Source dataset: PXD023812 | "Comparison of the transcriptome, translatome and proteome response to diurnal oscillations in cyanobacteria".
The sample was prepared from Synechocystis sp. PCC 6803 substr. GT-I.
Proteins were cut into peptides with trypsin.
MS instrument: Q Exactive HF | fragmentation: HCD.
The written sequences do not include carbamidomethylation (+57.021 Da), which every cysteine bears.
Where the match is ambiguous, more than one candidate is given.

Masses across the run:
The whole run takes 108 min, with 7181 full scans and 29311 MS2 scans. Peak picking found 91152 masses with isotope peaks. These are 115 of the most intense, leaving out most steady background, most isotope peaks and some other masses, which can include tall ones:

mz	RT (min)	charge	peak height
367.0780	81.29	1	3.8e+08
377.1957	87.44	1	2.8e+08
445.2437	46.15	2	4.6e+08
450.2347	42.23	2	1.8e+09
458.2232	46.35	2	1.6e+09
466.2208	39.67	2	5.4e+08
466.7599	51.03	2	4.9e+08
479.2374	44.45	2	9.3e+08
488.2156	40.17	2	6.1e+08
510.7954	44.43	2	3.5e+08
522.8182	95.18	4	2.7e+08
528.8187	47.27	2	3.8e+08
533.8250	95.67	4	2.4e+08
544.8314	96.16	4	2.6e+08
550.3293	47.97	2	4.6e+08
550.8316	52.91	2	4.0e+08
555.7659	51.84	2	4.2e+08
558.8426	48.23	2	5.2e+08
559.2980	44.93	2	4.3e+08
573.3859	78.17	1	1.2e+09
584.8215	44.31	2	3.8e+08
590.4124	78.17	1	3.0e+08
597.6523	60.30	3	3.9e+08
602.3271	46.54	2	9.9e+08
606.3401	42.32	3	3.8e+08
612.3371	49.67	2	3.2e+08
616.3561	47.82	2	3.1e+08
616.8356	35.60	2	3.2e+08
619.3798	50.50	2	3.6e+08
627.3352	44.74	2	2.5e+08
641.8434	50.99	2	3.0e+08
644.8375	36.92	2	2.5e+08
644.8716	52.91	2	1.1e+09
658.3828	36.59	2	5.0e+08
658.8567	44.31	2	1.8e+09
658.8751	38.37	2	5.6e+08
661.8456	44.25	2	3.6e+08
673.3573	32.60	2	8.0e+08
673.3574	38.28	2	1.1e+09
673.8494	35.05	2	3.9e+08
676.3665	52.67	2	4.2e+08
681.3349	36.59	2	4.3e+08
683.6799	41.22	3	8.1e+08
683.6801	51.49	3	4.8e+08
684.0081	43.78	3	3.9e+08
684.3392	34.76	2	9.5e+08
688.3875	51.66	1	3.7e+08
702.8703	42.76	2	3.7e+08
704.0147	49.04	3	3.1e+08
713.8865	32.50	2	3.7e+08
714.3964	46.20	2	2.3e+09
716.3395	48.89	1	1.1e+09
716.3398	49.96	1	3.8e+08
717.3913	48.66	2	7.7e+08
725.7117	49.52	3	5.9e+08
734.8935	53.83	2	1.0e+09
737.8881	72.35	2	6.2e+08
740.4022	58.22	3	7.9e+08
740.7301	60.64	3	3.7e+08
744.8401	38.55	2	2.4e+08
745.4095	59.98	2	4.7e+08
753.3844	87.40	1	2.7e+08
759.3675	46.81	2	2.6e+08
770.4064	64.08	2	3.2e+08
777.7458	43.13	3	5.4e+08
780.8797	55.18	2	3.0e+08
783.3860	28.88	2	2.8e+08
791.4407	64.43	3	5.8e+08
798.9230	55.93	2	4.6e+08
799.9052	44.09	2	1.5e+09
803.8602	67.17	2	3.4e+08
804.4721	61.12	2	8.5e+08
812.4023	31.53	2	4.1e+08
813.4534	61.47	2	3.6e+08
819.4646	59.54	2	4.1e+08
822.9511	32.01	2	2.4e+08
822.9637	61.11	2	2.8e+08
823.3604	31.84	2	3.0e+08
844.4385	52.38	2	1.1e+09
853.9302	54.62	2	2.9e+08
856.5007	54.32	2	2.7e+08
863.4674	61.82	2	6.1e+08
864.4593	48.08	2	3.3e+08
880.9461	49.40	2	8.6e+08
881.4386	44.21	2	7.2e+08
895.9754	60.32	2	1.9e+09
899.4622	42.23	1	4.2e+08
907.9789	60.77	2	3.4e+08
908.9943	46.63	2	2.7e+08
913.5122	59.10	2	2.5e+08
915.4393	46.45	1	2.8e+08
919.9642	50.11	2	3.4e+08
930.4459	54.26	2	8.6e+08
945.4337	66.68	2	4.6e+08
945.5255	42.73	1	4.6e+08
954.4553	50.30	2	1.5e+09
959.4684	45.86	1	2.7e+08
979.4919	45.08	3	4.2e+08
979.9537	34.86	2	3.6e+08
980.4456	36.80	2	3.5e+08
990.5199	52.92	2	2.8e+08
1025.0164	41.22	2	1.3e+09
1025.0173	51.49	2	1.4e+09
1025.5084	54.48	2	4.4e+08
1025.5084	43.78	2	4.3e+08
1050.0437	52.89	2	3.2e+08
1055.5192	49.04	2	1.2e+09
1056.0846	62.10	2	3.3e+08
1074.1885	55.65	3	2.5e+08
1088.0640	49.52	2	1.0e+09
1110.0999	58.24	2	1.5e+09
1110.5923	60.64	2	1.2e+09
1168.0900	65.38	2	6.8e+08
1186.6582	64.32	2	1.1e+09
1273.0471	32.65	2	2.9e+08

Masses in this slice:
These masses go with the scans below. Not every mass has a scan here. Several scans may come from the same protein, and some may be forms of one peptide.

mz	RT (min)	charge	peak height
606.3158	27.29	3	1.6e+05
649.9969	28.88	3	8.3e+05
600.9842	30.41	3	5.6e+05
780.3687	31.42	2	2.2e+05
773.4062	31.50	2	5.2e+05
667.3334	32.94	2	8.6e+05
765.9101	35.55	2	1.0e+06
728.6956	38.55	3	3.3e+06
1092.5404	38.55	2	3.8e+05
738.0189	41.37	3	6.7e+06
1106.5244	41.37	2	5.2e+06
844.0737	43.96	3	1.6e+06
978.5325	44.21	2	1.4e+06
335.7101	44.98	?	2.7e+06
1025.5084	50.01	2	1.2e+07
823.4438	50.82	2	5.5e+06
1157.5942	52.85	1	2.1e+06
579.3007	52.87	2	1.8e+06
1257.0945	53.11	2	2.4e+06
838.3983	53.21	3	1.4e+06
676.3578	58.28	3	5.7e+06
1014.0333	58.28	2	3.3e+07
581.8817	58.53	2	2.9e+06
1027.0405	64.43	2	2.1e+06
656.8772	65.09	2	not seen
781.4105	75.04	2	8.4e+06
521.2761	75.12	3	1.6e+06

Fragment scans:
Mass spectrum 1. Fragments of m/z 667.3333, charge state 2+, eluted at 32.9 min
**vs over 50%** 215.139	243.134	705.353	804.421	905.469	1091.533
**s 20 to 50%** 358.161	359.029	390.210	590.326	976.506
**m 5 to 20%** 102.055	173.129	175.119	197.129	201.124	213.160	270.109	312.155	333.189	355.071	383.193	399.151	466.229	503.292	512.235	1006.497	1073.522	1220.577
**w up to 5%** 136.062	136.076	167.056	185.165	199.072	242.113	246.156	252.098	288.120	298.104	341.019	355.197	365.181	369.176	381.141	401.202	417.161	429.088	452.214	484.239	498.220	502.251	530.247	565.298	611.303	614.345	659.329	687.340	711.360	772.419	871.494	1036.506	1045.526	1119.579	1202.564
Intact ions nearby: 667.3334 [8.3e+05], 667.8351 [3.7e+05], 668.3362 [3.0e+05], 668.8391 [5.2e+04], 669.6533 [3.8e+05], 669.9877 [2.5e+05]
Best candidate: no reliable match

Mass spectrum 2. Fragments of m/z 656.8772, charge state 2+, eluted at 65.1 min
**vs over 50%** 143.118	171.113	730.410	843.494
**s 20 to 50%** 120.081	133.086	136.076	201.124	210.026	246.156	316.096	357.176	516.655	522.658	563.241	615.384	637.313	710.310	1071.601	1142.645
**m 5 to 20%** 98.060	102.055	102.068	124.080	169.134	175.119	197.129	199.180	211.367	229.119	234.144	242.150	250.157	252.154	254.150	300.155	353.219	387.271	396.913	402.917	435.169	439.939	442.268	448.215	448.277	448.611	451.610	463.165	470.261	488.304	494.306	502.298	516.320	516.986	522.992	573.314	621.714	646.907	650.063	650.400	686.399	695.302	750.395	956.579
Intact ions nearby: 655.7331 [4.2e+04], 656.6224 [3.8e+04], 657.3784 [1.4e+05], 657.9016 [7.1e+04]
Best candidate: GLADIIDLDVIR
P(correct): 99%
Not ruled out: none found
Protein: Phosphoglucomutase (pgm, P74643)
Annotation: 175.119 -> y(1); 387.271 -> y(3); 502.298 -> y(4); 615.384 -> y(5); 730.410 -> y(6); 843.494 -> y(7); 956.579 -> y(8); 1071.601 -> y(9); 1142.645 -> y(10); 171.113 -> b(2); 242.150 -> b(3); 357.176 -> b(4); 470.261 -> b(5); 143.118 -> a(2); 442.268 -> a(5); 300.155 -> int. LAD

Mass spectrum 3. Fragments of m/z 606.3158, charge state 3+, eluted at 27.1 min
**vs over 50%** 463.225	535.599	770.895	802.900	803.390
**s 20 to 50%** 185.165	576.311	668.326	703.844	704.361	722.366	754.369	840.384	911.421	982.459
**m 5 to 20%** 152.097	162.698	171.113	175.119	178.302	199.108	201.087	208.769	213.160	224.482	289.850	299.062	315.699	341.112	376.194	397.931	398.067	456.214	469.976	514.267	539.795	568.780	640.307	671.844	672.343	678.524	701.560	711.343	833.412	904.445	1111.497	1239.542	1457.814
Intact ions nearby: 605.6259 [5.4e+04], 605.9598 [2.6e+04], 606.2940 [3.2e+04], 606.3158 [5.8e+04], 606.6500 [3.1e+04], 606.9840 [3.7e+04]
Best candidate: VIPTAQATNLTM(ox)NRDR
P(correct): 90%
Not ruled out: none found
Protein: Formate-dependent phosphoribosylglycinamide formyltransferase (purT, Q55336)
Annotation: 175.119 -> y(1); 568.780 -> y(9)^2; 668.326 -> y(11)^2; 703.844 -> y(12)^2; 754.369 -> y(13)^2; 802.900 -> y(14)^2; 535.599 -> y(14)^3; 213.160 -> b(2); 671.844 -> y(12)-CH4SO^2; 722.366 -> y(13)-CH4SO^2; 770.895 -> y(14)-CH4SO^2; 185.165 -> a(2); 672.343 -> y(12)-CH4SO^2 13C

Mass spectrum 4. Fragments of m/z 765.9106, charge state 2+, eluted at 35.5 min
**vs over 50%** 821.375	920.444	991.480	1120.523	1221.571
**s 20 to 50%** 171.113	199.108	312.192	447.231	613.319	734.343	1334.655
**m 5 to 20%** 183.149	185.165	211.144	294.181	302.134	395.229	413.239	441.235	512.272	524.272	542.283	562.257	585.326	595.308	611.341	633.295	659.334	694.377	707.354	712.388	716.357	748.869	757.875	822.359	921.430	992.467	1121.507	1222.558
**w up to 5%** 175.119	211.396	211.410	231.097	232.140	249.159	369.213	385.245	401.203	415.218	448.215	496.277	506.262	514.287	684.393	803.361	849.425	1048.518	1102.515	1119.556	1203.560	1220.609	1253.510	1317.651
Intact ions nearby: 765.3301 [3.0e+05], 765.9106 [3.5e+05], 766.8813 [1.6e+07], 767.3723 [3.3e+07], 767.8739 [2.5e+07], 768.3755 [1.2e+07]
Best candidate: VIPTAQATNLTMNR isolated at M+1
P(correct): 85%
Not ruled out: none found
Protein: Formate-dependent phosphoribosylglycinamide formyltransferase (purT, Q55336)
Annotation: 175.119 -> y(1); 849.425 -> y(7); 1048.518 -> y(9); 1119.556 -> y(10); 1220.609 -> y(11); 1317.651 -> y(12); 659.334 -> y(12)^2; 1102.515 -> y(10)-NH3; 707.354 -> y(13)-NH3^2; 185.165 -> a(2)

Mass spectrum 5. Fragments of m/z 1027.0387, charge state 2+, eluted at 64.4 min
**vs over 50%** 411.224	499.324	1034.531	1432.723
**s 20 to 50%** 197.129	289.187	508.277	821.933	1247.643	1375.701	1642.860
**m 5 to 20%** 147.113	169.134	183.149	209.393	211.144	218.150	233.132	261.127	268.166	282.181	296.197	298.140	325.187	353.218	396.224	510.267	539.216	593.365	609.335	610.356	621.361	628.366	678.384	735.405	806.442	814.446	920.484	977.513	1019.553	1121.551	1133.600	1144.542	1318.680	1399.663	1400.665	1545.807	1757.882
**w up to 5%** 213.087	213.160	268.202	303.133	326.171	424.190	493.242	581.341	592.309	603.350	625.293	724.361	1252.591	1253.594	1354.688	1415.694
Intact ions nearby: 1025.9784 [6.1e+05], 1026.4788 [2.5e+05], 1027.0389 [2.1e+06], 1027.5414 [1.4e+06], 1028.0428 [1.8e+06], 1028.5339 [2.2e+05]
Best candidate: (+26)-LGVDPLGGANVGYWEPIAAK
P(correct): 90%
Not ruled out: none found
Protein: Phosphoglucomutase (pgm, P74643)
Annotation: 147.113 -> y(1); 218.150 -> y(2); 289.187 -> y(3); 499.324 -> y(5); 628.366 -> y(6); 814.446 -> y(7); 977.513 -> y(8); 1034.531 -> y(9); 1133.600 -> y(10); 1247.643 -> y(11); 1318.680 -> y(12); 1375.701 -> y(13); 1432.723 -> y(14); 1545.807 -> y(15); 1642.860 -> y(16); 821.933 -> y(16)^2; 1757.882 -> y(17); 197.129 -> b(2); 296.197 -> b(3); 411.224 -> b(4); 508.277 -> b(5); 621.361 -> b(6); 678.384 -> b(7); 735.405 -> b(8); 806.442 -> b(9); 920.484 -> b(10); 1019.553 -> b(11); 610.356 -> y(6)-H2O; 1415.694 -> y(14)-NH3; 603.350 -> b(6)-H2O; 169.134 -> a(2); 268.202 -> a(3); 593.365 -> a(6); 183.149 -> int. PL-CO; 211.144 -> int. PL; 213.087 -> int. DP; 268.166 -> int. PLG; 282.181 -> int. PIA; 325.187 -> int. PLGG; 326.171 -> int. DPL; 353.218 -> int. PIAA; 396.224 -> int. PLGGA; 510.267 -> int. PLGGAN

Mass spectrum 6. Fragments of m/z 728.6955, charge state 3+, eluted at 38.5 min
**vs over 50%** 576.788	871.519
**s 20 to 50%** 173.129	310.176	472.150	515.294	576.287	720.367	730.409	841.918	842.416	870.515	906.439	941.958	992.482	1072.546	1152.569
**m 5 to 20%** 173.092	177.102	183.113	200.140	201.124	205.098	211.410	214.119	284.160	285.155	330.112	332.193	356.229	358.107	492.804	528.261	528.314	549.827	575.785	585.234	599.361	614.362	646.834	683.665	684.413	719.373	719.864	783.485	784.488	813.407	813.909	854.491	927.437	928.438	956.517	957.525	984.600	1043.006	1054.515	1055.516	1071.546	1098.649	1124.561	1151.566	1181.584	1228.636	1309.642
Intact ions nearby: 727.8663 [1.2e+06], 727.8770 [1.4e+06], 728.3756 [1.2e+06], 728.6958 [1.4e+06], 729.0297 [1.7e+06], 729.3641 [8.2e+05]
Best candidate: VTTAEGWFAARPSGTENVYK
P(correct): 99%
Not ruled out: none found
Protein: Phosphoglucomutase (pgm, P74643)
Annotation: 310.176 -> y(2); 646.834 -> y(12)^2; 720.367 -> y(13)^2; 813.407 -> y(14)^2; 841.918 -> y(15)^2; 906.439 -> y(16)^2; 941.958 -> y(17)^2; 992.482 -> y(18)^2; 1043.006 -> y(19)^2; 201.124 -> b(2); 183.113 -> b(2)-H2O; 284.160 -> b(3)-H2O; 173.129 -> a(2); 813.909 -> y(14)^2 13C; 842.416 -> y(15)^2 13C
Likely also present: AGVGVDNIDVPAATR, 2+, precursor 727.88. Ions: 285.155 -> b(4); 515.294 -> y(5); 614.362 -> y(6); 956.517 -> y(9); 1071.546 -> y(10)

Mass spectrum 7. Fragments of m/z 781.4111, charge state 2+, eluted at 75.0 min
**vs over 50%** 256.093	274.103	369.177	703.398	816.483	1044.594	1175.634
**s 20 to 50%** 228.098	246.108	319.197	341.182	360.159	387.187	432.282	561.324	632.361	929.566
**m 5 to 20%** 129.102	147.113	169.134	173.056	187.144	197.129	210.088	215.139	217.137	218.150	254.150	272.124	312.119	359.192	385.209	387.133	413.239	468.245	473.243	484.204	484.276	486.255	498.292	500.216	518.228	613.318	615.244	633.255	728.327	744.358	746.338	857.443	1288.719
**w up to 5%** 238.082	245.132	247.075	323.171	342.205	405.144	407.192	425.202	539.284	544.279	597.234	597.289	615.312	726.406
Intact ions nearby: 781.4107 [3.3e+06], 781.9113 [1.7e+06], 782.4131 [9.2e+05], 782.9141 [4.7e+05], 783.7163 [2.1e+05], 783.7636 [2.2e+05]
Best candidate: DGTIMDLLAAEITAK
P(correct): 99%
Not ruled out: none found
Protein: Phosphoglucomutase (pgm, P74643)
Annotation: 147.113 -> y(1); 218.150 -> y(2); 319.197 -> y(3); 432.282 -> y(4); 561.324 -> y(5); 632.361 -> y(6); 703.398 -> y(7); 816.483 -> y(8); 929.566 -> y(9); 1044.594 -> y(10); 1175.634 -> y(11); 1288.719 -> y(12); 173.056 -> b(2); 274.103 -> b(3); 387.187 -> b(4); 518.228 -> b(5); 633.255 -> b(6); 746.338 -> b(7); 129.102 -> y(1)-H2O; 256.093 -> b(3)-H2O; 369.177 -> b(4)-H2O; 500.216 -> b(5)-H2O; 615.244 -> b(6)-H2O; 728.327 -> b(7)-H2O; 246.108 -> a(3); 359.192 -> a(4); 187.144 -> int. TI-CO; 197.129 -> int. TI-H2O; 215.139 -> int. TI; 217.137 -> int. IM-CO; 245.132 -> int. IM; 247.075 -> int. MD; 272.124 -> int. AAE; 342.205 -> int. DLL; 360.159 -> int. IMD; 385.209 -> int. LAAE; 413.239 -> int. DLLA; 473.243 -> int. IMDL

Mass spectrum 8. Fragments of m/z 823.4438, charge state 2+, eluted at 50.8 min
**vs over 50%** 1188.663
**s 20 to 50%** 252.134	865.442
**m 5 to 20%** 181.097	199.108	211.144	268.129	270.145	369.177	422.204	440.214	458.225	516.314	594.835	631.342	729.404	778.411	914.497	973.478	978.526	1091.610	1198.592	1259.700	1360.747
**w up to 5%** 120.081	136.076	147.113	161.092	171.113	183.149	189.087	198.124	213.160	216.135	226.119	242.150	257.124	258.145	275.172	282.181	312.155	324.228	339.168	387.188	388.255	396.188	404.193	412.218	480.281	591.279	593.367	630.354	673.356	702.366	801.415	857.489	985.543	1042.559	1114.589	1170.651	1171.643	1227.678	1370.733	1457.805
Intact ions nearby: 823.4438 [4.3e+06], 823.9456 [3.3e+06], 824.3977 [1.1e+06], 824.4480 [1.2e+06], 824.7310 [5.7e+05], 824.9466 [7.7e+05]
Best candidate: TSPTAPLISFDQLQK
P(correct): 99%
Not ruled out: none found
Protein: ABC transporter (slr1735, P73721)
Annotation: 147.113 -> y(1); 275.172 -> y(2); 388.255 -> y(3); 516.314 -> y(4); 631.342 -> y(5); 778.411 -> y(6); 865.442 -> y(7); 978.526 -> y(8); 1091.610 -> y(9); 1188.663 -> y(10); 594.835 -> y(10)^2; 1259.700 -> y(11); 630.354 -> y(11)^2; 1360.747 -> y(12); 1457.805 -> y(13); 729.404 -> y(13)^2; 189.087 -> b(2); 387.188 -> b(4); 458.225 -> b(5); 1170.651 -> y(10)-H2O; 1171.643 -> y(10)-NH3; 268.129 -> b(3)-H2O; 369.177 -> b(4)-H2O; 440.214 -> b(5)-H2O; 161.092 -> a(2); 258.145 -> a(3); 171.113 -> int. PT-CO; 181.097 -> int. PT-H2O; 183.149 -> int. PL-CO; 199.108 -> int. PT; 211.144 -> int. PL; 242.150 -> int. QL; 252.134 -> int. PTA-H2O; 270.145 -> int. PTA; 282.181 -> int. APL; 324.228 -> int. PLI; 480.281 -> int. PTAPL; 593.367 -> int. PTAPLI; 673.356 -> int. PLISFD; 120.081 -> imm(F)

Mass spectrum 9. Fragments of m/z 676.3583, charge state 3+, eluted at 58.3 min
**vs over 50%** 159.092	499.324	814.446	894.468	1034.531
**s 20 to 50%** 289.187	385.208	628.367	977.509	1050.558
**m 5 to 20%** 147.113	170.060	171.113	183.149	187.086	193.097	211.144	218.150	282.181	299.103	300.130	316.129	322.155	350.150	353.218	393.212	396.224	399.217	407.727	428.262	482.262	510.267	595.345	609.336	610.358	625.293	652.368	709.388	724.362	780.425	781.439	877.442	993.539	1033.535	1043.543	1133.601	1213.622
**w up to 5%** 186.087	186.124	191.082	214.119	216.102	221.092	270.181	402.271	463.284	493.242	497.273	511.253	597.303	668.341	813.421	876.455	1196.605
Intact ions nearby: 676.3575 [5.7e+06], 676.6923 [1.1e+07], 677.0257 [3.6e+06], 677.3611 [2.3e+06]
Relative to scan 5, this peptide measures about 26.01 Da lighter. The peaks in common include scan 5's y(2), y(3), y(5), y(6), y(7), y(8), y(9) and y(10). Moved by the same mass: scan 5's b(2) to 171.113, b(3) to 270.181, b(4) to 385.208, b(5) to 482.262, b(6) to 595.345.
Best candidate: LGVDPLGGANVGYWEPIAAK
P(correct): 99%
Not ruled out: none found
Protein: Phosphoglucomutase (pgm, P74643)
Annotation: 147.113 -> y(1); 218.150 -> y(2); 289.187 -> y(3); 402.271 -> y(4); 499.324 -> y(5); 628.367 -> y(6); 814.446 -> y(7); 407.727 -> y(7)^2; 977.509 -> y(8); 1034.531 -> y(9); 1133.601 -> y(10); 171.113 -> b(2); 270.181 -> b(3); 385.208 -> b(4); 482.262 -> b(5); 595.345 -> b(6); 652.368 -> b(7); 709.388 -> b(8); 780.425 -> b(9); 894.468 -> b(10); 993.539 -> b(11); 1050.558 -> b(12); 1213.622 -> b(13); 610.358 -> y(6)-H2O; 399.217 -> y(7)-NH3^2; 813.421 -> y(16)-NH3^2; 876.455 -> b(10)-H2O; 877.442 -> b(10)-NH3; 1033.535 -> b(12)-NH3; 1196.605 -> b(13)-NH3; 183.149 -> int. PL-CO; 186.087 -> int. AN; 186.124 -> int. NV-CO; 193.097 -> int. GY-CO; 211.144 -> int. PL; 214.119 -> int. NV; 221.092 -> int. GY; 282.181 -> int. PIA; 300.130 -> int. GGAN; 316.129 -> int. WE; 322.155 -> int. YW-CO; 350.150 -> int. YW; 353.218 -> int. PIAA; 396.224 -> int. PLGGA; 510.267 -> int. PLGGAN; 159.092 -> imm(W)

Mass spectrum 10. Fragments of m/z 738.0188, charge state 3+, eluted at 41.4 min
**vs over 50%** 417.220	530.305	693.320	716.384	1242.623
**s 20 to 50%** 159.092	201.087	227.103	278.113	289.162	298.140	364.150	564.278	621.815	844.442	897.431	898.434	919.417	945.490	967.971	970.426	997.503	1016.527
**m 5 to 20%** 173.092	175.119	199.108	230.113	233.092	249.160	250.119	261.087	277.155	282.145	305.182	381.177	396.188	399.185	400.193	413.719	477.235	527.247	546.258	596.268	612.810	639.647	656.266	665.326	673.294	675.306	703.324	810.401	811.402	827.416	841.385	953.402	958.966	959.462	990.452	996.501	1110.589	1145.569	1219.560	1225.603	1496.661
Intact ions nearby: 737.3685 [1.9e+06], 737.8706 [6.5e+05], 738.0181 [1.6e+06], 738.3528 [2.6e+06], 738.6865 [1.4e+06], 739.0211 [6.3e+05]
Best candidate: YNPPSGGPAEPEATQWIQNR
P(correct): 99%
Not ruled out: none found
Protein: Phosphoglucomutase (pgm, P74643)
Annotation: 175.119 -> y(1); 289.162 -> y(2); 417.220 -> y(3); 530.305 -> y(4); 716.384 -> y(5); 844.442 -> y(6); 945.490 -> y(7); 1016.527 -> y(8); 1145.569 -> y(9); 1242.623 -> y(10); 621.815 -> y(10)^2; 967.971 -> y(18)^2; 278.113 -> b(2); 673.294 -> b(7); 841.385 -> b(9); 970.426 -> b(10); 1496.661 -> b(15); 400.193 -> y(3)-NH3; 564.278 -> y(9)-H2O^2; 1225.603 -> y(10)-NH3; 612.810 -> y(10)-H2O^2; 958.966 -> y(18)-H2O^2; 959.462 -> y(18)-NH3^2; 261.087 -> b(2)-NH3; 656.266 -> b(7)-NH3; 953.402 -> b(10)-NH3; 250.119 -> a(2); 173.092 -> int. AT; 199.108 -> int. EP-CO; 227.103 -> int. EP; 230.113 -> int. TQ; 282.145 -> int. PPS; 298.140 -> int. PAE; 396.188 -> int. NPPS; 399.185 -> int. PEAT; 527.247 -> int. PEATQ; 159.092 -> imm(W)
Likely also present: AEYLVSYDNLSAK, 2+, precursor 736.87. Ions: 201.087 -> b(2); 305.182 -> y(3); 364.150 -> b(3); 477.235 -> b(4); 810.401 -> y(7); 897.431 -> y(8); 996.501 -> y(9)

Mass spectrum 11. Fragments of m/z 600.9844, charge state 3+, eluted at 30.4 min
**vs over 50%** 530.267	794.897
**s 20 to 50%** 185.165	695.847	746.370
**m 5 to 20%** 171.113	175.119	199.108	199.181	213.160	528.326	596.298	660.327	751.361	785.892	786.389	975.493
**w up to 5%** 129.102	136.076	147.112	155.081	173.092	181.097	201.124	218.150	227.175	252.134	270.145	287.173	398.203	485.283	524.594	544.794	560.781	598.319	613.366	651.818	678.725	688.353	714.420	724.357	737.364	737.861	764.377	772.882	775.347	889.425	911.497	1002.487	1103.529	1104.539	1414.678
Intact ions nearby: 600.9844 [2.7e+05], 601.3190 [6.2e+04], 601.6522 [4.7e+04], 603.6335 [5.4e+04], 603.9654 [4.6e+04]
Compared with scan 3, this peptide measures about 15.99 Da lighter. Shared peaks include scan 3's b(2) and y(1). Moved by the same mass, divided by the ion's charge: scan 3's y(9)^2 to 560.781, y(11)^2 to 660.327, y(12)^2 to 695.847, y(13)^2 to 746.370, y(14)^2 to 794.897.
Best candidate: VIPTAQATNLTMNRDR
P(correct): 90%
Not ruled out: none found
Protein: Formate-dependent phosphoribosylglycinamide formyltransferase (purT, Q55336)
Annotation: 175.119 -> y(1); 560.781 -> y(9)^2; 596.298 -> y(10)^2; 660.327 -> y(11)^2; 695.847 -> y(12)^2; 746.370 -> y(13)^2; 794.897 -> y(14)^2; 530.267 -> y(14)^3; 213.160 -> b(2); 775.347 -> y(6)-NH3; 1002.487 -> y(8)-NH3; 1103.529 -> y(9)-NH3; 651.818 -> y(11)-NH3^2; 737.364 -> y(13)-H2O^2; 737.861 -> y(13)-NH3^2; 785.892 -> y(14)-H2O^2; 786.389 -> y(14)-NH3^2; 185.165 -> a(2); 155.081 -> int. TA-H2O; 171.113 -> int. PT-CO; 173.092 -> int. TA; 181.097 -> int. PT-H2O; 199.108 -> int. PT; 252.134 -> int. PTA-H2O; 270.145 -> int. PTA; 398.203 -> int. PTAQ; 1104.539 -> y(9)-NH3 13C

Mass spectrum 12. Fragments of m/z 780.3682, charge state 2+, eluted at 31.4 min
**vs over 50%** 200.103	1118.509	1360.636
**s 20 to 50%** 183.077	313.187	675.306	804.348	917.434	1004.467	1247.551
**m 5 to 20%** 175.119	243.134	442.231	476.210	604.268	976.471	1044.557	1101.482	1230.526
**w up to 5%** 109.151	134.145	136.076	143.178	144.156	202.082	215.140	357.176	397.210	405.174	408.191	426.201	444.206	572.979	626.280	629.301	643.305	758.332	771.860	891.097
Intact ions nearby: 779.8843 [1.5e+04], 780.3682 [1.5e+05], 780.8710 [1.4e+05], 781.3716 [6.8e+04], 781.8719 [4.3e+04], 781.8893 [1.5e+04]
Best candidate: AQLENSLEAQAS(fo)DR
P(correct): 90%
Not ruled out: none found
Protein: NAD(P)H-quinone oxidoreductase subunit O (ndhO, P74771)
Annotation: 175.119 -> y(1); 405.174 -> y(3); 476.210 -> y(4); 604.268 -> y(5); 675.306 -> y(6); 804.348 -> y(7); 917.434 -> y(8); 1004.467 -> y(9); 1118.509 -> y(10); 1247.551 -> y(11); 1360.636 -> y(12); 200.103 -> b(2); 313.187 -> b(3); 442.231 -> b(4); 643.305 -> b(6); 1101.482 -> y(10)-NH3; 1230.526 -> y(11)-NH3; 183.077 -> b(2)-NH3; 626.280 -> b(6)-NH3; 771.860 -> precursor-NH3^2; 202.082 -> int. NS; 215.140 -> int. LE-CO; 243.134 -> int. LE; 357.176 -> int. LEN

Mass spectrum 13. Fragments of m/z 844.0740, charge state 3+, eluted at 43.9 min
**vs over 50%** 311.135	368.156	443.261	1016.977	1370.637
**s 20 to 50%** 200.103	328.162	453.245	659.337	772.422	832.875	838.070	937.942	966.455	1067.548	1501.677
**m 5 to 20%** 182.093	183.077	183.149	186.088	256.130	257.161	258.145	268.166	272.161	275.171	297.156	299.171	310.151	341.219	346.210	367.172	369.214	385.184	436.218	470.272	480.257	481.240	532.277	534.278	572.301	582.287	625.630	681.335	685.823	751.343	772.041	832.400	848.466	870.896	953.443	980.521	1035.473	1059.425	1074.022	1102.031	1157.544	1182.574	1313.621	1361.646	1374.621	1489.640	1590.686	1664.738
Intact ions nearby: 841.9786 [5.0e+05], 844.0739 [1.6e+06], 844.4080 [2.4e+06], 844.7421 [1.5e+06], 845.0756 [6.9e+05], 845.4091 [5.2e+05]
Best candidate: QAQGITGPLYMGMDSHALSEPAQK
P(correct): 99%
Not ruled out: none found
Protein: Phosphoglucomutase (pgm, P74643)
Annotation: 275.171 -> y(2); 346.210 -> y(3); 443.261 -> y(4); 572.301 -> y(5); 659.337 -> y(6); 772.422 -> y(7); 980.521 -> y(9); 1067.548 -> y(10); 534.278 -> y(10)^2; 1182.574 -> y(11); 1313.621 -> y(12); 1370.637 -> y(13); 685.823 -> y(13)^2; 1501.677 -> y(14); 751.343 -> y(14)^2; 1664.738 -> y(15); 832.875 -> y(15)^2; 937.942 -> y(17)^2; 966.455 -> y(18)^2; 1016.977 -> y(19)^2; 1102.031 -> y(21)^2; 200.103 -> b(2); 328.162 -> b(3); 385.184 -> b(4); 257.161 -> y(2)-H2O; 258.145 -> y(2)-NH3; 1157.544 -> y(22)-NH3^2; 182.093 -> b(2)-H2O; 183.077 -> b(2)-NH3; 310.151 -> b(3)-H2O; 311.135 -> b(3)-NH3; 367.172 -> b(4)-H2O; 368.156 -> b(4)-NH3; 480.257 -> b(5)-H2O; 481.240 -> b(5)-NH3; 582.287 -> b(6)-NH3; 848.466 -> b(9)-H2O; 870.896 -> b(17)-H2O^2; 1035.473 -> b(20)-H2O^2; 838.070 -> precursor-H2O^3; 186.088 -> int. QG; 256.130 -> int. TGP; 268.166 -> int. GPL; 272.161 -> int. GIT; 297.156 -> int. PAQ; 299.171 -> int. QGI; 369.214 -> int. ITGP

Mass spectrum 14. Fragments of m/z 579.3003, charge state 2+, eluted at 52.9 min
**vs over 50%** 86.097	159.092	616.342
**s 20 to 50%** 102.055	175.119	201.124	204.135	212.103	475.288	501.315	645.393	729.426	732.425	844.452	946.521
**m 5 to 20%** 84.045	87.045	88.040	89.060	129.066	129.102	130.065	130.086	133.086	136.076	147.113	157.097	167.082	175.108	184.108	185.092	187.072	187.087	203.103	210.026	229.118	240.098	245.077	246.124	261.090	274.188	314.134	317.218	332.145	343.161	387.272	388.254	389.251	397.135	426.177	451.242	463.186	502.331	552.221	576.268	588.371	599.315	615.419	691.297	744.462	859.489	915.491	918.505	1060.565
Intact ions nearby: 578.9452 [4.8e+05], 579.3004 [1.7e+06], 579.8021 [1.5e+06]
Best candidate: (pyro)-QQWSGLSAIGK
P(correct): 99%
Not ruled out: none found
Protein: Phosphoglucomutase (pgm, P74643)
Annotation: 147.113 -> y(1); 204.135 -> y(2); 317.218 -> y(3); 388.254 -> y(4); 475.288 -> y(5); 588.371 -> y(6); 645.393 -> y(7); 732.425 -> y(8); 918.505 -> y(9); 240.098 -> b(2); 426.177 -> b(3); 129.102 -> y(1)-H2O; 130.086 -> y(1)-NH3; 451.242 -> y(9)-NH3^2; 552.221 -> b(5)-H2O; 84.045 -> a(1); 212.103 -> a(2); 201.124 -> int. LS; 86.097 -> imm(L/I); 159.092 -> imm(W)

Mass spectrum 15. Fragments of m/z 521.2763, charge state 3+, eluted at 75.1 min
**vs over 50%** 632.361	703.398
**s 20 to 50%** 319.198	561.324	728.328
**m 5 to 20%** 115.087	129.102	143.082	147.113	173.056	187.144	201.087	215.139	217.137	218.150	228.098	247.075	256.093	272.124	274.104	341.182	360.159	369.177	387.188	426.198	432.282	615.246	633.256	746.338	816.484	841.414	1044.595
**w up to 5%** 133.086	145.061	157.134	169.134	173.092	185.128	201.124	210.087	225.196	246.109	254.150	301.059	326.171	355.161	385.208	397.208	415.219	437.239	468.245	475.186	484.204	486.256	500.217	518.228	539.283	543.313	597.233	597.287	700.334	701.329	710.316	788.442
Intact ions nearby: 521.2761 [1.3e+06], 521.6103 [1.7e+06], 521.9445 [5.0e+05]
Same neutral mass as scan 7, in a different charge state and at about the same time. Shared peaks include scan 7's y(2), y(3), y(4), y(5), y(6), y(7), y(8) and y(10).
Best candidate: DGTIMDLLAAEITAK
P(correct): 99%
Not ruled out: none found
Protein: Phosphoglucomutase (pgm, P74643)
Annotation: 147.113 -> y(1); 218.150 -> y(2); 319.198 -> y(3); 432.282 -> y(4); 561.324 -> y(5); 632.361 -> y(6); 703.398 -> y(7); 816.484 -> y(8); 1044.595 -> y(10); 173.056 -> b(2); 274.104 -> b(3); 387.188 -> b(4); 518.228 -> b(5); 633.256 -> b(6); 746.338 -> b(7); 129.102 -> y(1)-H2O; 201.124 -> y(2)-NH3; 543.313 -> y(5)-H2O; 256.093 -> b(3)-H2O; 369.177 -> b(4)-H2O; 500.217 -> b(5)-H2O; 615.246 -> b(6)-H2O; 728.328 -> b(7)-H2O; 841.414 -> b(8)-H2O; 145.061 -> a(2); 246.109 -> a(3); 115.087 -> int. AA-CO; 143.082 -> int. AA; 157.134 -> int. LA-CO; 173.092 -> int. TA; 185.128 -> int. LA; 187.144 -> int. TI-CO; 201.087 -> int. AE; 215.139 -> int. TI; 247.075 -> int. MD; 272.124 -> int. AAE; 360.159 -> int. IMD; 385.208 -> int. LAAE; 415.219 -> int. AEIT

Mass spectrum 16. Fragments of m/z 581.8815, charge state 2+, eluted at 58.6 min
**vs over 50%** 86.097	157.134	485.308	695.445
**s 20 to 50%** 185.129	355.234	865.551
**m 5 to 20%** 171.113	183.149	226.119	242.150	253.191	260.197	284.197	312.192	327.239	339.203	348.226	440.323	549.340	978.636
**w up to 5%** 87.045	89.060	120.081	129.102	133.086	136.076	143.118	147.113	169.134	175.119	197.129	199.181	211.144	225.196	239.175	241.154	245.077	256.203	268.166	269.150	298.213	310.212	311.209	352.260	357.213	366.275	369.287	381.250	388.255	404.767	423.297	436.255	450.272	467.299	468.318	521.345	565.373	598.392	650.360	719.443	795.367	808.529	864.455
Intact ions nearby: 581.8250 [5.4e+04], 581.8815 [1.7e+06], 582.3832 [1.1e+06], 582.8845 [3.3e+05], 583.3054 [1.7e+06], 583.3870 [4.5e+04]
Best candidate: AILGLPIPQIK
P(correct): 99%
Not ruled out: none found
Protein: Formate-dependent phosphoribosylglycinamide formyltransferase (purT, Q55336)
Annotation: 147.113 -> y(1); 260.197 -> y(2); 388.255 -> y(3); 485.308 -> y(4); 598.392 -> y(5); 695.445 -> y(6); 348.226 -> y(6)^2; 808.529 -> y(7); 404.767 -> y(7)^2; 865.551 -> y(8); 978.636 -> y(9); 185.129 -> b(2); 298.213 -> b(3); 355.234 -> b(4); 468.318 -> b(5); 565.373 -> b(6); 129.102 -> y(1)-H2O; 467.299 -> y(4)-H2O; 157.134 -> a(2); 327.239 -> a(4); 440.323 -> a(5); 143.118 -> int. LG-CO; 171.113 -> int. LG; 183.149 -> int. LP-CO; 211.144 -> int. LP; 226.119 -> int. PQ; 242.150 -> int. QI; 268.166 -> int. GLP; 284.197 -> int. ILG; 339.203 -> int. IPQ; 381.250 -> int. LGLP; 436.255 -> int. PIPQ; 549.340 -> int. PIPQI; 86.097 -> imm(L/I)

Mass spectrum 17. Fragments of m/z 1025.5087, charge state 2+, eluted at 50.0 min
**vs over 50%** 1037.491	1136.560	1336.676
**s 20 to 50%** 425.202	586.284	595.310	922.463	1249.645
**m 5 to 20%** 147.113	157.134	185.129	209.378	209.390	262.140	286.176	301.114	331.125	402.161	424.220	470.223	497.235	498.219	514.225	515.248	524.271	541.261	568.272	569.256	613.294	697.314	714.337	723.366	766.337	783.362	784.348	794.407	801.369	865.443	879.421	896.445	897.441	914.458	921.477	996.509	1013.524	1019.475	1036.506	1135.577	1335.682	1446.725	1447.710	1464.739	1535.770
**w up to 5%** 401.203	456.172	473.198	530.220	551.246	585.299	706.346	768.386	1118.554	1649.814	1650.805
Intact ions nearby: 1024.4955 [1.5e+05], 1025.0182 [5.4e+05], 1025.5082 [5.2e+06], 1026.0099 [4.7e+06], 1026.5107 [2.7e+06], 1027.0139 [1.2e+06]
Best candidate: none found

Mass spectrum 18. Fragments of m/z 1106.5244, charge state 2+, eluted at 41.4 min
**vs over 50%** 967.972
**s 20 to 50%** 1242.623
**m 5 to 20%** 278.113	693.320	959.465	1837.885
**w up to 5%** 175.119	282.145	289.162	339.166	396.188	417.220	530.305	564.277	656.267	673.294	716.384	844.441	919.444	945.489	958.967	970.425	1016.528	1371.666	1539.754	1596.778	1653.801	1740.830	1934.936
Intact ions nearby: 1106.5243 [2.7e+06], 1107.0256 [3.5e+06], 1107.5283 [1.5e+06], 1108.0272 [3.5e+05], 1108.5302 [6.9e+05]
Same neutral mass as scan 10, in a different charge state and at about the same time. Shared peaks include scan 10's y(3), y(4), y(5), y(6), y(7), y(8), y(10) and y(18)^2.
Best candidate: YNPPSGGPAEPEATQWIQNR
P(correct): 99%
Not ruled out: none found
Protein: Phosphoglucomutase (pgm, P74643)
Annotation: 175.119 -> y(1); 289.162 -> y(2); 417.220 -> y(3); 530.305 -> y(4); 716.384 -> y(5); 844.441 -> y(6); 945.489 -> y(7); 1016.528 -> y(8); 1242.623 -> y(10); 1371.666 -> y(11); 1539.754 -> y(13); 1596.778 -> y(14); 1653.801 -> y(15); 1740.830 -> y(16); 1837.885 -> y(17); 919.444 -> y(17)^2; 1934.936 -> y(18); 967.972 -> y(18)^2; 278.113 -> b(2); 673.294 -> b(7); 970.425 -> b(10); 958.967 -> y(18)-H2O^2; 959.465 -> y(18)-NH3^2; 656.267 -> b(7)-NH3; 282.145 -> int. PPS; 339.166 -> int. PPSG; 396.188 -> int. NPPS

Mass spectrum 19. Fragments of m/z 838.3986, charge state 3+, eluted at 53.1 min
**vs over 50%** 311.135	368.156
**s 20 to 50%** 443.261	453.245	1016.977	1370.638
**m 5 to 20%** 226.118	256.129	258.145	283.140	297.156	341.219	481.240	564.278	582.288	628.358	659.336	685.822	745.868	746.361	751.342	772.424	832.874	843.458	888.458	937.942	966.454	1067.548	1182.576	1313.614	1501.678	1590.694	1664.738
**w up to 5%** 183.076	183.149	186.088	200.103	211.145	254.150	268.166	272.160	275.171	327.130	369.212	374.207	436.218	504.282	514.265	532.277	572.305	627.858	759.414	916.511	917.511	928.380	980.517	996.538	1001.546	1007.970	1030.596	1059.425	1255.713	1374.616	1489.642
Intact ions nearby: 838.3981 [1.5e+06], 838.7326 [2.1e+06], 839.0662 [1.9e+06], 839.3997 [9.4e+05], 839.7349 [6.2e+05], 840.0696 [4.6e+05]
Relative to scan 13, this peptide measures about 17.03 Da lighter. Recurring here: that scan's y(13)^2, y(14), y(14)^2, y(15), y(15)^2, y(17)^2, y(18)^2 and y(19)^2. Shifted by that mass: that scan's b(2) to 183.076, b(3) to 311.135, b(4) to 368.156.
Best candidate: (pyro)-QAQGITGPLYMGMDSHALSEPAQK
P(correct): 99%
Not ruled out: none found
Protein: Phosphoglucomutase (pgm, P74643)
Annotation: 275.171 -> y(2); 443.261 -> y(4); 572.305 -> y(5); 659.336 -> y(6); 772.424 -> y(7); 843.458 -> y(8); 980.517 -> y(9); 1067.548 -> y(10); 1182.576 -> y(11); 1313.614 -> y(12); 1370.638 -> y(13); 685.822 -> y(13)^2; 1501.678 -> y(14); 751.342 -> y(14)^2; 1664.738 -> y(15); 832.874 -> y(15)^2; 937.942 -> y(17)^2; 966.454 -> y(18)^2; 1016.977 -> y(19)^2; 183.076 -> b(2); 311.135 -> b(3); 368.156 -> b(4); 481.240 -> b(5); 582.288 -> b(6); 258.145 -> y(2)-NH3; 1007.970 -> y(19)-H2O^2; 564.278 -> b(6)-H2O; 283.140 -> a(3); 453.245 -> a(5); 183.149 -> int. PL-CO; 186.088 -> int. QG; 200.103 -> int. AQ; 211.145 -> int. PL; 254.150 -> int. GIT-H2O; 256.129 -> int. TGP; 268.166 -> int. GPL; 272.160 -> int. GIT; 297.156 -> int. PAQ; 369.212 -> int. ITGP; 374.207 -> int. PLY

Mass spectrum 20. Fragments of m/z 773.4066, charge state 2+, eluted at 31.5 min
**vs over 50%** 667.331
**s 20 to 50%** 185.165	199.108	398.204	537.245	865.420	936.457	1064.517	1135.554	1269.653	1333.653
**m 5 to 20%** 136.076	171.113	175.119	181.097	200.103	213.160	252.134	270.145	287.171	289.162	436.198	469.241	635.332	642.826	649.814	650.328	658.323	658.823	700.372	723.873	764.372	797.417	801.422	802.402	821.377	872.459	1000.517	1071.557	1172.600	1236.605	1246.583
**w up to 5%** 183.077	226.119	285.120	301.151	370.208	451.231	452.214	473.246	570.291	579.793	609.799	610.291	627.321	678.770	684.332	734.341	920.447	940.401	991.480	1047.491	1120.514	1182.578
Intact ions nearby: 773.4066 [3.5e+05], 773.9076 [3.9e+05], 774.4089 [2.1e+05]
Against scan 3, this peptide measures about 271.13 Da lighter. The peaks in common include that scan's b(2) and y(1). Moved by the same mass, divided by the ion's charge: that scan's y(14)^2 to 667.331 (y(12)^2 here).
Best candidate: VIPTAQATNLTM(ox)NR
P(correct): 99%
Not ruled out: none found
Protein: Formate-dependent phosphoribosylglycinamide formyltransferase (purT, Q55336)
Annotation: 175.119 -> y(1); 289.162 -> y(2); 436.198 -> y(3); 537.245 -> y(4); 650.328 -> y(5); 764.372 -> y(6); 865.420 -> y(7); 936.457 -> y(8); 1064.517 -> y(9); 1135.554 -> y(10); 1236.605 -> y(11); 1333.653 -> y(12); 667.331 -> y(12)^2; 723.873 -> y(13)^2; 213.160 -> b(2); 473.246 -> y(4)-CH4SO; 700.372 -> y(6)-CH4SO; 801.422 -> y(7)-CH4SO; 872.459 -> y(8)-CH4SO; 1000.517 -> y(9)-CH4SO; 1047.491 -> y(9)-NH3; 1071.557 -> y(10)-CH4SO; 1172.600 -> y(11)-CH4SO; 609.799 -> y(11)-H2O^2; 610.291 -> y(11)-NH3^2; 1269.653 -> y(12)-CH4SO; 635.332 -> y(12)-CH4SO^2; 658.323 -> y(12)-H2O^2; 658.823 -> y(12)-NH3^2; 185.165 -> a(2); 171.113 -> int. PT-CO; 181.097 -> int. PT-H2O; 199.108 -> int. PT; 200.103 -> int. AQ; 252.134 -> int. PTA-H2O; 270.145 -> int. PTA; 301.151 -> int. TAQ; 398.204 -> int. PTAQ; 469.241 -> int. PTAQA; 570.291 -> int. PTAQAT

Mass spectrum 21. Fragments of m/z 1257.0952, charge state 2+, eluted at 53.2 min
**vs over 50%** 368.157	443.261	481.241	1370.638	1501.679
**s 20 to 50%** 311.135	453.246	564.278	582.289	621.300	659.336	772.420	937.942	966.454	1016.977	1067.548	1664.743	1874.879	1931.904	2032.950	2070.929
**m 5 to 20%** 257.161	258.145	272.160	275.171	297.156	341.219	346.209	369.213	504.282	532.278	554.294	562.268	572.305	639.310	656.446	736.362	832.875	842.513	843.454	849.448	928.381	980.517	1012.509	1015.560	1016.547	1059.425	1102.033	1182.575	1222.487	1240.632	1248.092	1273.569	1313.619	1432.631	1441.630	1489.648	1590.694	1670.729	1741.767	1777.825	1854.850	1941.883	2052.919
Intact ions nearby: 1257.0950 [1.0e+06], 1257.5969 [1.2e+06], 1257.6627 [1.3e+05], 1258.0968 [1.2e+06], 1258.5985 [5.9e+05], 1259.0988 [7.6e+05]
Same neutral mass as scan 19, in a different charge state and at about the same time. Recurring here: that scan's y(12), y(13), y(14), y(15), y(15)^2, y(17)^2, y(18)^2 and y(19)^2.
Best candidate: (pyro)-QAQGITGPLYMGMDSHALSEPAQK
P(correct): 99%
Not ruled out: none found
Protein: Phosphoglucomutase (pgm, P74643)
Annotation: 275.171 -> y(2); 346.209 -> y(3); 443.261 -> y(4); 572.305 -> y(5); 659.336 -> y(6); 772.420 -> y(7); 843.454 -> y(8); 980.517 -> y(9); 1067.548 -> y(10); 1182.575 -> y(11); 1313.619 -> y(12); 1370.638 -> y(13); 1501.679 -> y(14); 1664.743 -> y(15); 832.875 -> y(15)^2; 1777.825 -> y(16); 1874.879 -> y(17); 937.942 -> y(17)^2; 1931.904 -> y(18); 966.454 -> y(18)^2; 2032.950 -> y(19); 1016.977 -> y(19)^2; 1102.033 -> y(21)^2; 311.135 -> b(3); 368.157 -> b(4); 481.241 -> b(5); 582.289 -> b(6); 639.310 -> b(7); 736.362 -> b(8); 849.448 -> b(9); 1012.509 -> b(10); 1670.729 -> b(16); 1741.767 -> b(17); 1854.850 -> b(18); 1941.883 -> b(19); 2070.929 -> b(20); 257.161 -> y(2)-H2O; 258.145 -> y(2)-NH3; 554.294 -> y(5)-H2O; 564.278 -> b(6)-H2O; 621.300 -> b(7)-H2O; 2052.919 -> b(20)-H2O; 453.246 -> a(5); 1248.092 -> precursor-H2O^2; 272.160 -> int. GIT; 297.156 -> int. PAQ; 369.213 -> int. ITGP; 562.268 -> int. PLYMG

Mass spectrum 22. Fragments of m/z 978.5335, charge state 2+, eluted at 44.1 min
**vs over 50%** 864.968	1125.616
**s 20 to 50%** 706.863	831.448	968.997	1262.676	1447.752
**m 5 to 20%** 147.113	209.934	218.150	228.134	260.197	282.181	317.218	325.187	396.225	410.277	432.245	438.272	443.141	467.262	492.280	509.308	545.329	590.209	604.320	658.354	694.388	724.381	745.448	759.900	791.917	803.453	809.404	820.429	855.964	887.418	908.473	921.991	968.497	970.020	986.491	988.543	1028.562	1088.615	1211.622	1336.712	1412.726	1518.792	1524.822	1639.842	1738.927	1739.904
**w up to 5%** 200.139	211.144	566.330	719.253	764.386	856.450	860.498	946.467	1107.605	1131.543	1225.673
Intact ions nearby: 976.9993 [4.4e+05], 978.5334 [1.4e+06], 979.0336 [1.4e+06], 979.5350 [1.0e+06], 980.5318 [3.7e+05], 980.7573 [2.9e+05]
Best candidate: INPLAGQHPPADSLLDVAK
P(correct): 99%
Not ruled out: none found
Protein: Phosphoglucomutase (pgm, P74643)
Annotation: 147.113 -> y(1); 218.150 -> y(2); 317.218 -> y(3); 432.245 -> y(4); 545.329 -> y(5); 745.448 -> y(7); 1028.562 -> y(10); 1125.616 -> y(11); 1262.676 -> y(12); 1447.752 -> y(14); 724.381 -> y(14)^2; 1518.792 -> y(15); 759.900 -> y(15)^2; 864.968 -> y(17)^2; 921.991 -> y(18)^2; 228.134 -> b(2); 325.187 -> b(3); 438.272 -> b(4); 509.308 -> b(5); 566.330 -> b(6); 694.388 -> b(7); 831.448 -> b(8); 1211.622 -> b(12); 1524.822 -> b(15); 1639.842 -> b(16); 820.429 -> b(16)^2; 1738.927 -> b(17); 1107.605 -> y(11)-H2O; 855.964 -> y(17)-H2O^2; 856.450 -> y(17)-NH3^2; 492.280 -> b(5)-NH3; 200.139 -> a(2); 410.277 -> a(4); 803.453 -> a(8); 970.020 -> precursor-NH3^2; 211.144 -> int. PL; 282.181 -> int. PLA; 396.225 -> int. NPLA; 467.262 -> int. PLAGQ; 604.320 -> int. PLAGQH

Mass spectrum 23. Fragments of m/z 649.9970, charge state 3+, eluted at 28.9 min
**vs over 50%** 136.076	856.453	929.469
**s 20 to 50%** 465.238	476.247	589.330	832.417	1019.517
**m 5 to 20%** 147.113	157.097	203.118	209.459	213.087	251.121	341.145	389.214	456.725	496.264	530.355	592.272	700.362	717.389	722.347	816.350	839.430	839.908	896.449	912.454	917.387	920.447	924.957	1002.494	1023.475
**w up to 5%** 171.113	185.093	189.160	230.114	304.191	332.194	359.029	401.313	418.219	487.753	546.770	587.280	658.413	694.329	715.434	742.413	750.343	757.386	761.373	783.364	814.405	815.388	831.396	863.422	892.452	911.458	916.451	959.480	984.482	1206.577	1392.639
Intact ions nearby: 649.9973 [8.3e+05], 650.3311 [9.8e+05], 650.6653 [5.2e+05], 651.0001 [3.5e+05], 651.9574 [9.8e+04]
Best candidate: VGLGTKADNYPDQLSGGQK
P(correct): 99%
Not ruled out: none found
Protein: ABC transporter (slr1735, P73721)
Annotation: 147.113 -> y(1); 332.194 -> y(3); 389.214 -> y(4); 476.247 -> y(5); 589.330 -> y(6); 717.389 -> y(7); 832.417 -> y(8); 929.469 -> y(9); 465.238 -> y(9)^2; 546.770 -> y(10)^2; 1206.577 -> y(11); 1392.639 -> y(13); 839.908 -> y(16)^2; 896.449 -> y(17)^2; 924.957 -> y(18)^2; 157.097 -> b(2); 742.413 -> b(8); 856.453 -> b(9); 1019.517 -> b(10); 230.114 -> y(5)-NH3^2; 700.362 -> y(7)-NH3; 814.405 -> y(8)-H2O; 815.388 -> y(8)-NH3; 911.458 -> y(9)-H2O; 456.725 -> y(9)-NH3^2; 831.396 -> y(16)-NH3^2; 916.451 -> y(18)-NH3^2; 839.430 -> b(9)-NH3; 1002.494 -> b(10)-NH3; 171.113 -> int. GL; 185.093 -> int. PD-CO; 213.087 -> int. PD; 341.145 -> int. PDQ; 136.076 -> imm(Y)

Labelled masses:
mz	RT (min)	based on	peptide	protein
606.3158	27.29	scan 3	VIPTAQATNLTM(ox)NRDR	purT
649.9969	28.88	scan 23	VGLGTKADNYPDQLSGGQK	ABC transporter (P73721)
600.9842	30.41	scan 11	VIPTAQATNLTMNRDR	purT
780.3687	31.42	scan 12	AQLENSLEAQAS(fo)DR	ndhO
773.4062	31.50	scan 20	VIPTAQATNLTM(ox)NR	purT
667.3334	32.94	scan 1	unlabelled	-
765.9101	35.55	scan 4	VIPTAQATNLTMNR isolated at M+1	purT
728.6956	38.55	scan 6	VTTAEGWFAARPSGTENVYK	pgm
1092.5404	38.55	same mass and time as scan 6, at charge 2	VTTAEGWFAARPSGTENVYK	pgm
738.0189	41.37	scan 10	YNPPSGGPAEPEATQWIQNR	pgm
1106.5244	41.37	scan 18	YNPPSGGPAEPEATQWIQNR	pgm
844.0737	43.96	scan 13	QAQGITGPLYMGMDSHALSEPAQK	pgm
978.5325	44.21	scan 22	INPLAGQHPPADSLLDVAK	pgm
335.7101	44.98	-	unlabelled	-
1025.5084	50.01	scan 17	unlabelled	-
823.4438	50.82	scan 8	TSPTAPLISFDQLQK	ABC transporter (P73721)
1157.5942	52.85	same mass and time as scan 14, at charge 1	(pyro)-QQWSGLSAIGK	pgm
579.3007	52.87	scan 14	(pyro)-QQWSGLSAIGK	pgm
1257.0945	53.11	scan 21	(pyro)-QAQGITGPLYMGMDSHALSEPAQK	pgm
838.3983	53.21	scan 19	(pyro)-QAQGITGPLYMGMDSHALSEPAQK	pgm
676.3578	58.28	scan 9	LGVDPLGGANVGYWEPIAAK	pgm
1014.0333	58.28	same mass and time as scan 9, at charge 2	LGVDPLGGANVGYWEPIAAK	pgm
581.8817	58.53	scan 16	AILGLPIPQIK	purT
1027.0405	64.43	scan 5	(+26)-LGVDPLGGANVGYWEPIAAK	pgm
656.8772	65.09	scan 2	GLADIIDLDVIR	pgm
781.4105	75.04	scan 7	DGTIMDLLAAEITAK	pgm
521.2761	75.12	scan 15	DGTIMDLLAAEITAK	pgm

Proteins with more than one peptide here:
- Scans 2, 5, 6, 7, 9, 10, 13, 14, 15, 18, 19, 21 and 22: 8 peptides of Phosphoglucomutase (pgm, P74643). These scans cover residues 21-39, 91-114, 179-198, 236-247, 253-272, 360-370, 433-447 and 520-539 of its 567 residues.
- Scans 3, 4, 11, 16 and 20: 3 peptides of Formate-dependent phosphoribosylglycinamide formyltransferase (purT, Q55336). These scans cover residues 97-112 and 303-313 of its 391 residues.
- Scans 8 and 23: 2 peptides of ABC transporter (slr1735, P73721). These scans cover residues 2-16 and 134-152 of its 252 residues.